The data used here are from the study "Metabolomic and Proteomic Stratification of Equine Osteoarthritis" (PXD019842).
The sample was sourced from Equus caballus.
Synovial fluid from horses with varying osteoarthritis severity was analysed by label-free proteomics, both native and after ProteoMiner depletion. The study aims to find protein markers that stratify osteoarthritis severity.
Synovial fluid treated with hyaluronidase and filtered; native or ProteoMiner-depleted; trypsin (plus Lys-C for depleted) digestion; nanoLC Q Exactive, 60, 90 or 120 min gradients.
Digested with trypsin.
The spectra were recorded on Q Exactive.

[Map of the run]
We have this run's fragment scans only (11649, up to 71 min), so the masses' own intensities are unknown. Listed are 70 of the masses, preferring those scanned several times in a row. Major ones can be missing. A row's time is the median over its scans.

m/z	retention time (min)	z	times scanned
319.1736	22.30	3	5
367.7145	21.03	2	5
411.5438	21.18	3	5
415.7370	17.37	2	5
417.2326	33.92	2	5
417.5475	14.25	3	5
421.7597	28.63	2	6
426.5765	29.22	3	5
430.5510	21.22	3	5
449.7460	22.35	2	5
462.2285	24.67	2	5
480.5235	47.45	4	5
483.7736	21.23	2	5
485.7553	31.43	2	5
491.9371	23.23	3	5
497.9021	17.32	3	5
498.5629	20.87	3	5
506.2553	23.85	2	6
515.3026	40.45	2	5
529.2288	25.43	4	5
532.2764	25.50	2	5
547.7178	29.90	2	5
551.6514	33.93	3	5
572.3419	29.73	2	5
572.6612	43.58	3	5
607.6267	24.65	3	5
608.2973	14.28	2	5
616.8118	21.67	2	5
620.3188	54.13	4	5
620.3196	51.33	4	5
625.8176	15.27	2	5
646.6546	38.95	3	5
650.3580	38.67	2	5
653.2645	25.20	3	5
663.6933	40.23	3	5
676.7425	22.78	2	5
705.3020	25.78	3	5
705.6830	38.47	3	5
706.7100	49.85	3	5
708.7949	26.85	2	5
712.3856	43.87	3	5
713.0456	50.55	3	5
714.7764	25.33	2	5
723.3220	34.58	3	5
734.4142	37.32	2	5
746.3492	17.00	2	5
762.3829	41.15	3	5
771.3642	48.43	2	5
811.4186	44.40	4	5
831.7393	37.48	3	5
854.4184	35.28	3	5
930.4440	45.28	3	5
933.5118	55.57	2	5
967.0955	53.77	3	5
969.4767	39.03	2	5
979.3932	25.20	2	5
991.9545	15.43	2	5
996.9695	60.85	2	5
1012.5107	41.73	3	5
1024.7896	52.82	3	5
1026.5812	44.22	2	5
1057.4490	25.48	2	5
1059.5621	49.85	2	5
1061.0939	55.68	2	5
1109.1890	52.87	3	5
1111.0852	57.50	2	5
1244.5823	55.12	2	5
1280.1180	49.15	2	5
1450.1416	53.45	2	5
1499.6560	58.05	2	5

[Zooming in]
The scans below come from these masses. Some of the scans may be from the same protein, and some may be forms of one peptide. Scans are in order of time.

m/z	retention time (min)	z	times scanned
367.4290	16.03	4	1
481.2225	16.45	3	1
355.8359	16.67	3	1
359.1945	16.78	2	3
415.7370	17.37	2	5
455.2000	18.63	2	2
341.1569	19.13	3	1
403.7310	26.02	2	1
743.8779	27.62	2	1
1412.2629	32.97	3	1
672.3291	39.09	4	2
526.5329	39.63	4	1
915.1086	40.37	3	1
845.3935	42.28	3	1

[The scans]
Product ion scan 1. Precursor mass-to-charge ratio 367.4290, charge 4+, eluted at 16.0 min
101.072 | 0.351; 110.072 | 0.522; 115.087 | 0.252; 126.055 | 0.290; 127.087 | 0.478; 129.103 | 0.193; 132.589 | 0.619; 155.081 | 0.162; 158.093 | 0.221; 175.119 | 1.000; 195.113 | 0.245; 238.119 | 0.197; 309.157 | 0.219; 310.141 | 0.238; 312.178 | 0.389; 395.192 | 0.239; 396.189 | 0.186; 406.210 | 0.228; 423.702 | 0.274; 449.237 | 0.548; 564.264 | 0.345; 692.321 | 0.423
Proposed sequence: PPPNSQGPQDHHR
Estimated probability: 99%
Runners-up: none
Identified fragments:
101.072 imm. Q
110.072 imm. H
127.087 int(GP-CO)
155.081 int(GP)
158.093 y1-NH3
175.119 y1
195.113 b2
309.157 int(PPN)
312.178 y2
395.192 y6²⁺
396.189 int(PPNS)
406.210 b4
423.702 y7²⁺
449.237 y3
564.264 y4
692.321 y5

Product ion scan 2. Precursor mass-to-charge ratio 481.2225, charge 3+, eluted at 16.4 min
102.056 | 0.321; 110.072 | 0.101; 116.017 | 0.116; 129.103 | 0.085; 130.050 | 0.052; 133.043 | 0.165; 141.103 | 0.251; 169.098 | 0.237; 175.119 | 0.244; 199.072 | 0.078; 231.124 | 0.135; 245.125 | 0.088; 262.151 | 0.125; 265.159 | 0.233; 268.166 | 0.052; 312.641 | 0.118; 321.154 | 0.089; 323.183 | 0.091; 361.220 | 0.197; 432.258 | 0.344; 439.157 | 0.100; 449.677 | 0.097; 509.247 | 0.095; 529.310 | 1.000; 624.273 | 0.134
Proposed sequence: (+57.02)-KHGEDC(+57.02)EPAVSR
Estimated probability: 55%
Runners-up: KH(+57.02)GEDC(+57.02)EPAVSR, probability 15%
These differ only in where the modification sits.
Identified fragments for the first candidate:
102.056 imm. E
110.072 imm. H
133.043 imm. C(cam)
141.103 int(PA-CO)
169.098 int(PA)
175.119 y1
245.125 y2-NH3
262.151 y2
265.159 y5²⁺
268.166 int(PAV)
312.641 b5²⁺
323.183 b2
361.220 y3
432.258 y4
439.157 int(HGED)
509.247 b4
529.310 y5
624.273 b5

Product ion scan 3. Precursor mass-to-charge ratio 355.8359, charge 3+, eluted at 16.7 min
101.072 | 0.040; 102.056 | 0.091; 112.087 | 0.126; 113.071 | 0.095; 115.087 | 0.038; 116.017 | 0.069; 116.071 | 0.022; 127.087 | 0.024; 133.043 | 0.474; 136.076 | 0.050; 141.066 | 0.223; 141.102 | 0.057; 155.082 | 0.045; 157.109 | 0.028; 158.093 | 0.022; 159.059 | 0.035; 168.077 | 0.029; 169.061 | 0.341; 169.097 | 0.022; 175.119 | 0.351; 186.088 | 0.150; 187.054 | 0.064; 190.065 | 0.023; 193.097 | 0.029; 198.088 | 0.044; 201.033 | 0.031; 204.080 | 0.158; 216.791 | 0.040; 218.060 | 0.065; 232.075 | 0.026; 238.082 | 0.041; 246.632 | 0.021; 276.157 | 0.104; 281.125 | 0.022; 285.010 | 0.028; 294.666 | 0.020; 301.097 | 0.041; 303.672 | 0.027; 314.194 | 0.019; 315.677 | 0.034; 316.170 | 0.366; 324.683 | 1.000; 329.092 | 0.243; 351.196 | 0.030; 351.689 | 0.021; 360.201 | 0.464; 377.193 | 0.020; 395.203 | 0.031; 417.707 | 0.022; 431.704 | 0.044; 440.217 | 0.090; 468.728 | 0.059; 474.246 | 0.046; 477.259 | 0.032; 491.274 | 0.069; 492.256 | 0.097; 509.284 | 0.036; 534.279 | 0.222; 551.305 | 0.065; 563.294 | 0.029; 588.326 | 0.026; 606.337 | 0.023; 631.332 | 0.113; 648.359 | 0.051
Proposed sequence: EGC(+57.02)APGYRR
Estimated probability: 99%
Runners-up: none
Identified fragments:
102.056 a1
112.087 imm. R-NH3
127.087 int(PG-CO)
133.043 imm. C(cam)
136.076 imm. Y
141.102 int(AP-CO)
155.082 int(PG)
157.109 y1-H2O
158.093 y1-NH3
169.061 b2-H2O
169.097 int(AP)
175.119 y1
190.065 int(GC(+57.02)-CO)
204.080 int(C(+57.02)A-CO)
218.060 int(GC(+57.02))
232.075 int(C(+57.02)A)
276.157 y4²⁺
314.194 y2-NH3
316.170 y5-NH3²⁺
324.683 y5²⁺
329.092 b3-H2O
351.689 y6-NH3²⁺
360.201 y6²⁺
377.193 int(GYR)
431.704 y7-NH3²⁺
440.217 y7²⁺
468.728 y8²⁺
474.246 int(PGYR)
477.259 y3-NH3
534.279 y4-NH3
551.305 y4
631.332 y5-NH3
648.359 y5

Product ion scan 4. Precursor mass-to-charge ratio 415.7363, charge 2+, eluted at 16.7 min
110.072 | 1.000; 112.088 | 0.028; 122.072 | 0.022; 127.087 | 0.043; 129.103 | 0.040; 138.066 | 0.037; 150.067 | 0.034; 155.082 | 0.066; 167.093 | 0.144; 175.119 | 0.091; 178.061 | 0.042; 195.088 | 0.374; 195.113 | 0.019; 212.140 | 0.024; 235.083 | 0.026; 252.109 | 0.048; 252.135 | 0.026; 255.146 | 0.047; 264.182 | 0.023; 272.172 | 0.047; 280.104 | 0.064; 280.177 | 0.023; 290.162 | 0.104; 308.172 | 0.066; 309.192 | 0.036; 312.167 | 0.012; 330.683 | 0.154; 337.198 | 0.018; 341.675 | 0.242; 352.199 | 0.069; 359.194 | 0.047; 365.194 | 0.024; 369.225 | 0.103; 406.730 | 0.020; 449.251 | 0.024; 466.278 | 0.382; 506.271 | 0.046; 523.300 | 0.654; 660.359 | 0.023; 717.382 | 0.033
Proposed sequence: LGHGPPPR
Estimated probability: 99%
Runners-up: none
Identified fragments:
110.072 imm. H
112.088 imm. R-NH3
127.087 int(GP-CO)
155.082 int(GP)
167.093 int(GH-CO)
175.119 y1
195.088 int(GH)
195.113 int(PP)
252.109 int(GHG)
252.135 int(GPP)
255.146 y2-NH3
272.172 y2
280.177 a3
290.162 b3-H2O
308.172 b3
330.683 y6²⁺
337.198 a4
352.199 y3-NH3
359.194 y7²⁺
365.194 b4
369.225 y3
406.730 precursor-H2O²⁺
449.251 y4-NH3
466.278 y4
506.271 y5-NH3
523.300 y5
660.359 y6
717.382 y7

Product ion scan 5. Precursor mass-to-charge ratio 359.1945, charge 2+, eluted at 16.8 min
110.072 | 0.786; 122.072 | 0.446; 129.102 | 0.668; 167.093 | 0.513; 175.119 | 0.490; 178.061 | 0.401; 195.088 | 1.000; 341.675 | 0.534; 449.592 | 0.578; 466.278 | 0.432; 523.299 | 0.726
Compared with scan 4, the neutral mass is about 113.08 Da lighter. Recurring here: scan 4's y1, y4 and y5. Moved by the same mass: scan 4's b3 to 195.088 (b2 here).
Proposed sequence: GHGPPPR
Estimated probability: 95%
Runners-up: none
Identified fragments:
110.072 imm. H
167.093 a2
175.119 y1
195.088 b2
466.278 y4
523.299 y5

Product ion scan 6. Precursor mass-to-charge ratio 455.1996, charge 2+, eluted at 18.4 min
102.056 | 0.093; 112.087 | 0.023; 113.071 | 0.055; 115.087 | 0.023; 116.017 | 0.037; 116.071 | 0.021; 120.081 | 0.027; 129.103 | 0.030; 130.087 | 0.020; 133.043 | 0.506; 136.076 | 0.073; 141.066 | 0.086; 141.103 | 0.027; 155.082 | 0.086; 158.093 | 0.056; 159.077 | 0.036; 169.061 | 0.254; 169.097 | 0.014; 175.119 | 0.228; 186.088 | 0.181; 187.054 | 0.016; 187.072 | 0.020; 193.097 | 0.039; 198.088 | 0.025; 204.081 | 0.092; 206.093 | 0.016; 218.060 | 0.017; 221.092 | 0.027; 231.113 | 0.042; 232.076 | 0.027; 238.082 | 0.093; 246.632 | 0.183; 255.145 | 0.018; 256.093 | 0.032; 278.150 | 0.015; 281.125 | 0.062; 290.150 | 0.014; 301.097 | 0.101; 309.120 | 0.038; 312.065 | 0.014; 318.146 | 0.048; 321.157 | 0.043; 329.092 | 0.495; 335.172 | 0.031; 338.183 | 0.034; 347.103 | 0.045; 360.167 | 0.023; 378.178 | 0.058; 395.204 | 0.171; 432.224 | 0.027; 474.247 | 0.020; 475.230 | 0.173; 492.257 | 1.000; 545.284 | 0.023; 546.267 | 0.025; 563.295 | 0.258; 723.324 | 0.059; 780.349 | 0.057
Relative to scan 3, the neutral mass is about 156.10 Da lighter. The peaks in common include scan 3's y1. Shifted by that mass, divided by the ion's charge: that scan's y4 to 395.204 (y3 here), y5 to 492.257 (y4 here), y5²⁺ to 246.632 (y4²⁺ here).
Proposed sequence: EGC(+57.02)APGYR
Estimated probability: 99%
Runners-up: none
Identified fragments:
102.056 a1
112.087 imm. R-NH3
133.043 imm. C(cam)
136.076 imm. Y
141.103 int(AP-CO)
155.082 int(PG)
158.093 y1-NH3
159.077 a2
169.061 b2-H2O
169.097 int(AP)
175.119 y1
187.072 b2
193.097 int(GY-CO)
204.081 int(C(+57.02)A-CO)
218.060 int(GC(+57.02))
221.092 int(GY)
232.076 int(C(+57.02)A)
246.632 y4²⁺
318.146 int(PGY)
321.157 y2-NH3
329.092 b3-H2O
338.183 y2
347.103 b3
378.178 y3-NH3
395.204 y3
474.247 y4-H2O
475.230 y4-NH3
492.257 y4
546.267 y5-NH3
563.295 y5
723.324 y6
780.349 y7

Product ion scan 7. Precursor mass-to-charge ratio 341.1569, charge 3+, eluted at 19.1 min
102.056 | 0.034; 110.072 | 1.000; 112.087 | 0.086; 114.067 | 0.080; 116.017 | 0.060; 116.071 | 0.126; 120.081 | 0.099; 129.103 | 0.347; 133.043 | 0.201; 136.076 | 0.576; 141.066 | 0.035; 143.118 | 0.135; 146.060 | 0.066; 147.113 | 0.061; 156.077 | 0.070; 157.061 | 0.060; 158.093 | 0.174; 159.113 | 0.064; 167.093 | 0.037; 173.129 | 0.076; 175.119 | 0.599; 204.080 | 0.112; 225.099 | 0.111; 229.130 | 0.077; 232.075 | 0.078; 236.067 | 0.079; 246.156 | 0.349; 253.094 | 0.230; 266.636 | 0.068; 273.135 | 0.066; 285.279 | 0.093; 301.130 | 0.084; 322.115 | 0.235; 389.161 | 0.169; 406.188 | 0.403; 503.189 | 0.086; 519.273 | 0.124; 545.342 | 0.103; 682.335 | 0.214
Proposed sequence: SDHYIC(+57.02)AR
Estimated probability: 99%
Runners-up: none
Identified fragments:
110.072 imm. H
112.087 imm. R-NH3
133.043 imm. C(cam)
136.076 imm. Y
158.093 y1-NH3
175.119 y1
204.080 int(C(+57.02)A-CO)
225.099 int(DH-CO)
229.130 y2-NH3
232.075 int(C(+57.02)A)
246.156 y2
253.094 int(DH)
273.135 int(HY-CO)
301.130 int(HY)
322.115 b3-H2O
389.161 y3-NH3
406.188 y3
503.189 b4
519.273 y4
682.335 y5

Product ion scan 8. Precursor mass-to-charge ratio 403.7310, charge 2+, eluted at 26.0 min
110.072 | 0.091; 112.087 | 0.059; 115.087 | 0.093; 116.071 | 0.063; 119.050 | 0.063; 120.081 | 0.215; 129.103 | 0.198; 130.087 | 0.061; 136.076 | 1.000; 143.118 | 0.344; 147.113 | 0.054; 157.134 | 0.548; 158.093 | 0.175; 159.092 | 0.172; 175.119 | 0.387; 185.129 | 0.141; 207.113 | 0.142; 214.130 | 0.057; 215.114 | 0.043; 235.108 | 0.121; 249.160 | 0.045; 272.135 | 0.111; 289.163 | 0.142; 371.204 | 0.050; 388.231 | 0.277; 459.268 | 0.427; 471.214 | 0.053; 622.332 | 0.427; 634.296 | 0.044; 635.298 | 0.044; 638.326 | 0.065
Proposed sequence: ALYAVGGR
Estimated probability: 99%
Runners-up: none
Identified fragments:
112.087 imm. R-NH3
136.076 imm. Y
157.134 a2
158.093 y1-NH3
175.119 y1
185.129 b2
207.113 int(YA-CO)
214.130 y2-H2O
215.114 y2-NH3
235.108 int(YA)
272.135 y3-NH3
289.163 y3
371.204 y4-NH3
388.231 y4
459.268 y5
622.332 y6

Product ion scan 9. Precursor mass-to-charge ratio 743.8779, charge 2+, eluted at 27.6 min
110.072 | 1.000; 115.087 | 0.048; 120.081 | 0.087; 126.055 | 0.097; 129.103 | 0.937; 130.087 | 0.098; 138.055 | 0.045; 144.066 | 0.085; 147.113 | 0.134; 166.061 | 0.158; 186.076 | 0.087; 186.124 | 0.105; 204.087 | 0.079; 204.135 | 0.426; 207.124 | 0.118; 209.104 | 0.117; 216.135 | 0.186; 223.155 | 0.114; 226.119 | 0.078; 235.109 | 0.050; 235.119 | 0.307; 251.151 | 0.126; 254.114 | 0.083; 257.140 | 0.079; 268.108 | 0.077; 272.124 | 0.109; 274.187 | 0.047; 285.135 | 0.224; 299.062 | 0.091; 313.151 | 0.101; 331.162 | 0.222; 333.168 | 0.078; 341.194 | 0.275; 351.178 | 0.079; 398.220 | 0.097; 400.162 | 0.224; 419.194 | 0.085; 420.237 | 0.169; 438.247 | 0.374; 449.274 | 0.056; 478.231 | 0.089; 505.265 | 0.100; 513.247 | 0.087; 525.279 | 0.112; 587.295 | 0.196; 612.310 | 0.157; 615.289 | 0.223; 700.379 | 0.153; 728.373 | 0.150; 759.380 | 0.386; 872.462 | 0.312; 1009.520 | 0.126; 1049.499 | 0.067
Proposed sequence: SKDFHLFSSPHGK
Estimated probability: 99%
Runners-up: none
Identified fragments:
110.072 imm. H
120.081 imm. F
129.103 y1-H2O
130.087 y1-NH3
147.113 y1
186.124 y2-H2O
204.135 y2
207.124 int(PH-CO)
216.135 b2
223.155 int(HL-CO)
235.109 int(FS)
235.119 int(PH)
251.151 int(HL)
254.114 int(SSP-H2O)
257.140 int(FH-CO)
272.124 int(SSP)
285.135 int(FH)
313.151 b3-H2O
331.162 b3
341.194 y3
398.220 int(FHL)
400.162 int(DFH)
419.194 int(FSSP)
420.237 y4-H2O
438.247 y4
478.231 b4
505.265 y9²⁺
513.247 int(DFHL)
525.279 y5
587.295 a5
612.310 y6
615.289 b5
700.379 a6
728.373 b6
759.380 y7
872.462 y8
1009.520 y9
1049.499 b9

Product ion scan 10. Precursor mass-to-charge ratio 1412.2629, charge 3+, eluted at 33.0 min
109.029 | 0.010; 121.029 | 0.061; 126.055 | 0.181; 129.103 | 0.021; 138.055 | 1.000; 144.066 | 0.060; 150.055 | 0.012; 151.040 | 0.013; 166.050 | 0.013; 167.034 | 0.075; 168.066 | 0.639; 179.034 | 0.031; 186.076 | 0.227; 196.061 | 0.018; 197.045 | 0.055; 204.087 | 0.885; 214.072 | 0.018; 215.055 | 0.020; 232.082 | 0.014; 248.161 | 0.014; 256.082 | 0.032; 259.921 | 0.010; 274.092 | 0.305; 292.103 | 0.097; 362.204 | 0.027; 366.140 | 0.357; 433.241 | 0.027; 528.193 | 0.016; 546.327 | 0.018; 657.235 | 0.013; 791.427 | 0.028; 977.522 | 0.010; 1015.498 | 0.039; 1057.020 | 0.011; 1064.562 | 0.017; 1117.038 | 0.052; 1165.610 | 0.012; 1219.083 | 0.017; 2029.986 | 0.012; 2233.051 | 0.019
Proposed sequence: VKDFN(+2204.77)C(+57.02)TTSSVSSALANTK
Estimated probability: 90%
Runners-up: none
Identified fragments:
129.103 y1-H2O
138.055 HexNAc fragment
144.066 HexNAc fragment
168.066 HexNAc-2H2O
186.076 HexNAc-H2O
204.087 HexNAc
248.161 y2
274.092 NeuAc-H2O
292.103 NeuAc
362.204 y3
366.140 HexHexNAc
433.241 y4
528.193 Hex2HexNAc
546.327 y5
657.235 HexHexNAcNeuAc
791.427 y8
977.522 y10
1015.498 Y0²⁺
1064.562 y11
1117.038 Y1²⁺
1165.610 y12
2029.986 Y0
2233.051 Y1

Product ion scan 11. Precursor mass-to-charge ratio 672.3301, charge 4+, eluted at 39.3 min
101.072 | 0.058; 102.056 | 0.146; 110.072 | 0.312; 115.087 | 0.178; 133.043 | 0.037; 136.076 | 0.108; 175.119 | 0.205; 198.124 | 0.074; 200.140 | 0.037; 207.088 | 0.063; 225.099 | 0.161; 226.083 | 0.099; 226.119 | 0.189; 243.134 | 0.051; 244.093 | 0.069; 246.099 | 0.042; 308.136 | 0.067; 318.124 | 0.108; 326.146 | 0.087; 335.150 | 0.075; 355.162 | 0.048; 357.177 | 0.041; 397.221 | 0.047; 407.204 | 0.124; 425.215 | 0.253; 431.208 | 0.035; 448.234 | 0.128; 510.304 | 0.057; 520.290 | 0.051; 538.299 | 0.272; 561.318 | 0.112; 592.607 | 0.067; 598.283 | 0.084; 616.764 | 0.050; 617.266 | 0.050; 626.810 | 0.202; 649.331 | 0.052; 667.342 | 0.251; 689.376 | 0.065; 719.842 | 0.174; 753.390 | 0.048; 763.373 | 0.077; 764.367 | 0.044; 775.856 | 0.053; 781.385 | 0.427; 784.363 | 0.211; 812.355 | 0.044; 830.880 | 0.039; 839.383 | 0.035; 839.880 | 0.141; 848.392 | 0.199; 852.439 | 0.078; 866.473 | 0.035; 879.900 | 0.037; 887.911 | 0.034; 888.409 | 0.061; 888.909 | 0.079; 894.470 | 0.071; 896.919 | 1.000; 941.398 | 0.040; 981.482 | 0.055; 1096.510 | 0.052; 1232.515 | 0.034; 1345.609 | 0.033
Proposed sequence: HSTVLENLPQEADRDEYQLLC(+57.02)R
Estimated probability: 99%
Runners-up: none
Identified fragments:
101.072 imm. Q
102.056 imm. E
110.072 imm. H
133.043 imm. C(cam)
136.076 imm. Y
175.119 y1
198.124 int(PQ-CO)
207.088 b2-H2O
225.099 b2
226.083 int(EN-H2O)
226.119 int(PQ)
243.134 int(LE)
244.093 int(EN)
308.136 b3-H2O
318.124 y2-NH3
326.146 b3
335.150 y2
355.162 int(PQE)
357.177 int(LEN)
397.221 a4
407.204 b4-H2O
425.215 b4
431.208 y3-NH3
448.234 y3
510.304 a5
520.290 b5-H2O
538.299 b5
561.318 y4
598.283 y14³⁺
626.810 y9²⁺
649.331 b6-H2O
667.342 b6
689.376 y5
719.842 y11²⁺
753.390 a7
763.373 b7-H2O
775.856 y12-NH3²⁺
781.385 b7
784.363 y12²⁺
839.383 y13-H2O²⁺
839.880 y13-NH3²⁺
848.392 y13²⁺
852.439 y6
866.473 a8
887.911 y14-H2O²⁺
888.409 y14-NH3²⁺
888.909 y14-NH3²⁺ 13C
894.470 b8
896.919 y14²⁺
981.482 y7
1096.510 y8

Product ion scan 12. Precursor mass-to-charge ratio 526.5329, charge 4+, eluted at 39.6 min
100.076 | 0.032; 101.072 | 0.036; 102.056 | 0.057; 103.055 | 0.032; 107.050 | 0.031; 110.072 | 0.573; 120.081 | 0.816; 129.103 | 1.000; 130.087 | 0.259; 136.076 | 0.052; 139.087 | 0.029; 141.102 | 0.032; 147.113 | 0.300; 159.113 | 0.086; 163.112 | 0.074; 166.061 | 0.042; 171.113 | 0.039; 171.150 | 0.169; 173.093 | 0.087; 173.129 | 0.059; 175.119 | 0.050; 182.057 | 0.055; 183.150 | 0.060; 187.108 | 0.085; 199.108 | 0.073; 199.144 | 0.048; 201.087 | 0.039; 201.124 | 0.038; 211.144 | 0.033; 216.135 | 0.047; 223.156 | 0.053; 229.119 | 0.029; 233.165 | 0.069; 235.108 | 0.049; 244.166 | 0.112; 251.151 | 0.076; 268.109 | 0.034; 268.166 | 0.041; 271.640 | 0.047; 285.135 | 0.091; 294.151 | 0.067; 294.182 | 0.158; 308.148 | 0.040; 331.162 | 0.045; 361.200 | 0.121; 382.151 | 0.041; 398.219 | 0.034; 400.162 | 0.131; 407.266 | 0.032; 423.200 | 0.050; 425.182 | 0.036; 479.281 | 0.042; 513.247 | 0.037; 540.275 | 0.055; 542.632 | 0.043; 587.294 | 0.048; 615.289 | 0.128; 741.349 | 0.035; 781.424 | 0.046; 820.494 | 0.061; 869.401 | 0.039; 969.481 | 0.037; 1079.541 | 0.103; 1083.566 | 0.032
Relative to scan 9, the neutral mass is about 616.36 Da heavier. Shared peaks include that scan's b2, b3, b5 and y1. Shifted by that mass: that scan's y2 to 820.494 (y7 here).
Proposed sequence: SKDFHLFSSPHGKDLLFK
Estimated probability: 99%
Runners-up: none
Identified fragments:
110.072 imm. H
120.081 imm. F
129.103 y1-H2O
130.087 y1-NH3
147.113 y1
199.108 b2-NH3
201.124 int(DL-CO)
216.135 b2
223.156 int(HL-CO)
229.119 int(DL)
235.108 int(FS)
251.151 int(HL)
285.135 int(FH)
294.182 y2
308.148 b5²⁺
331.162 b3
398.219 int(FHL)
400.162 int(DFH)
407.266 y3
479.281 y8²⁺
513.247 int(DFHL)
542.632 y14³⁺
587.294 a5
615.289 b5
820.494 y7

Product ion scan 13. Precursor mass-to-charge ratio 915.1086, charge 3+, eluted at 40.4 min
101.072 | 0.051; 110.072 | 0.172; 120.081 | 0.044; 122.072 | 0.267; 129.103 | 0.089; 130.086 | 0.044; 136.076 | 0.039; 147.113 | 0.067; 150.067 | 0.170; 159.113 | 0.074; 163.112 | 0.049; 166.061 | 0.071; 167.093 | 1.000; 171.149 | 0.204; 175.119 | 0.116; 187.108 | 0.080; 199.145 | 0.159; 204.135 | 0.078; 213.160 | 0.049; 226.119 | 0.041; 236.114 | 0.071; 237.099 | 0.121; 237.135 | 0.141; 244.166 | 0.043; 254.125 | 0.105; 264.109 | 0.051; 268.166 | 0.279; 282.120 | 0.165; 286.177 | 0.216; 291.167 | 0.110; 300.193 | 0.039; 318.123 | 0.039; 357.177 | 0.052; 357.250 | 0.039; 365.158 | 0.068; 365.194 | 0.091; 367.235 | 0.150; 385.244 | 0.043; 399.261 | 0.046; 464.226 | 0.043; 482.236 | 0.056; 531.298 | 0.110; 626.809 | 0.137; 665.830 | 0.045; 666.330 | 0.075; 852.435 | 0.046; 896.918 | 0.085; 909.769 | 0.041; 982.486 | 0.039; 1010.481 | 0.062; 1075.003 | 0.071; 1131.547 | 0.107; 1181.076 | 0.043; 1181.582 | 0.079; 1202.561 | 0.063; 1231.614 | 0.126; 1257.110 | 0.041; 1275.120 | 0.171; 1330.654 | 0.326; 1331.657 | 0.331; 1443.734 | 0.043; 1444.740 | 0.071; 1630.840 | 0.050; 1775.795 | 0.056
Proposed sequence: (+57.02)-HSTVLENLPQEADRDEYQLLC(+57.02)R
Estimated probability: 25%
Runners-up: H(+57.02)STVLENLPQEADRDEYQLLC(+57.02)R, probability 15%
These differ only in where the modification sits.
Identified fragments for the first candidate:
101.072 imm. Q
110.072 imm. H
136.076 imm. Y
167.093 a1
175.119 y1
254.125 a2
264.109 b2-H2O
282.120 b2
318.123 y2-NH3
357.177 int(LEN)
365.158 b3-H2O
464.226 b4-H2O
482.236 b4
626.809 y9²⁺
852.435 y6
896.918 y14²⁺
1010.481 y16²⁺
1075.003 y17²⁺
1131.547 y18²⁺
1181.076 y19²⁺
1181.582 y19²⁺ 13C
1231.614 y20²⁺
1275.120 y21²⁺
1775.795 y14-NH3

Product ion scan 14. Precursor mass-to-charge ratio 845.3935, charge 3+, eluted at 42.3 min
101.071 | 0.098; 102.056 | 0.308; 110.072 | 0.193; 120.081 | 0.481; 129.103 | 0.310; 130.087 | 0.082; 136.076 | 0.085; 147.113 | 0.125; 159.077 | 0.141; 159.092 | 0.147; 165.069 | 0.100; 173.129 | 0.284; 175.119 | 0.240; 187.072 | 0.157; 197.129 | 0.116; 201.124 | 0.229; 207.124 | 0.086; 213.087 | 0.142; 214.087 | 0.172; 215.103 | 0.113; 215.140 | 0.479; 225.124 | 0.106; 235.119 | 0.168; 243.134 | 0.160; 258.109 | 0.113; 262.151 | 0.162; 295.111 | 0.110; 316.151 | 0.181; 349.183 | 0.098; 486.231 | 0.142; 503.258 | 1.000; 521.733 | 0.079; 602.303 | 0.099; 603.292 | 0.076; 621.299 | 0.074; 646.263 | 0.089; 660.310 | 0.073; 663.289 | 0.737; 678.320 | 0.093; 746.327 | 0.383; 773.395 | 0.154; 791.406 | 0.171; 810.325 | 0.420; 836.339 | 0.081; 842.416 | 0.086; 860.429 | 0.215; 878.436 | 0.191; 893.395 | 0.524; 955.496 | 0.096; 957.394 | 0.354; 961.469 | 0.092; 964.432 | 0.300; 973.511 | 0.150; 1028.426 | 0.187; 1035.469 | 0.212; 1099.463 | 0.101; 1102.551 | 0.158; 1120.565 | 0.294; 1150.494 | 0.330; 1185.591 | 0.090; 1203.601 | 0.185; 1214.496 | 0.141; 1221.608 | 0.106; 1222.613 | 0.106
Proposed sequence: ELGSPHGISLETVDAAFM(+15.99)C(+57.02)PGSSR
Estimated probability: 99%
Runners-up: none
Identified fragments:
102.056 a1
110.072 imm. H
120.081 imm. F
159.077 int(DA-CO)
173.129 int(IS-CO)
175.119 y1
187.072 int(DA)
201.124 int(IS)
207.124 int(PH-CO)
215.103 int(VD)
215.140 a2
225.124 b2-H2O
235.119 int(PH)
243.134 b2
258.109 int(DAA)
262.151 y2
295.111 int(FM(+15.99))
316.151 int(TVD)
349.183 y3
486.231 y5-NH3
503.258 y5
602.303 b12-H2O²⁺
603.292 b6-H2O
621.299 b6
646.263 y6-NH3
660.310 b7-H2O
663.289 y6
678.320 b7
746.327 y7-CH4SO
773.395 b8-H2O
791.406 b8
810.325 y7
860.429 b9-H2O
878.436 b9
893.395 y8-CH4SO
957.394 y8
964.432 y9-CH4SO
973.511 b10-H2O
1028.426 y9
1035.469 y10-CH4SO
1099.463 y10
1102.551 b11-H2O
1120.565 b11
1150.494 y11-CH4SO
1203.601 b12-H2O
1214.496 y11
1221.608 b12
1222.613 b12 13C

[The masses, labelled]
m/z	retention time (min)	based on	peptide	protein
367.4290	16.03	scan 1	PPPNSQGPQDHHR	hrg
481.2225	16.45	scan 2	(+57.02)-KHGEDC(+57.02)EPAVSR (uncertain)	hrg, if the peptide is right
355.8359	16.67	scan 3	EGC(+57.02)APGYRR	TF
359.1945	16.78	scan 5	GHGPPPR	hrg
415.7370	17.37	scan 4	LGHGPPPR	hrg
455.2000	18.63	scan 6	EGC(+57.02)APGYR	TF
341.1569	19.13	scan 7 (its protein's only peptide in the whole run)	SDHYIC(+57.02)AR	DEFB1 (rests on one peptide)
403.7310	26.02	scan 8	ALYAVGGR	C4a anaphylatoxin (A0A9L0R7H5)
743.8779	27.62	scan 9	SKDFHLFSSPHGK	TF
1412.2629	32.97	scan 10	VKDFN(+2204.77)C(+57.02)TTSSVSSALANTK	hrg
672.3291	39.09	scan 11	HSTVLENLPQEADRDEYQLLC(+57.02)R	TF
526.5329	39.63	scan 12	SKDFHLFSSPHGKDLLFK	TF
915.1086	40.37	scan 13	(+57.02)-HSTVLENLPQEADRDEYQLLC(+57.02)R (only a guess)	TF, if the peptide is right
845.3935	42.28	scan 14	ELGSPHGISLETVDAAFM(+15.99)C(+57.02)PGSSR	HPX

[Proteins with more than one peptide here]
- Scans 1, 4, 5 and 10: 4 peptides of Histidine-rich glycoprotein (hrg, A0A915VF08). These scans cover residues 124-142 and 400-420 of its 509 residues. Scan 2 may belong here too.
- Scans 3, 6, 9, 11 and 12: 5 peptides of Serotransferrin (TF, P27425). These scans cover residues 228-249, 300-317 and 506-514 of its 706 residues. Scan 13 may belong here too.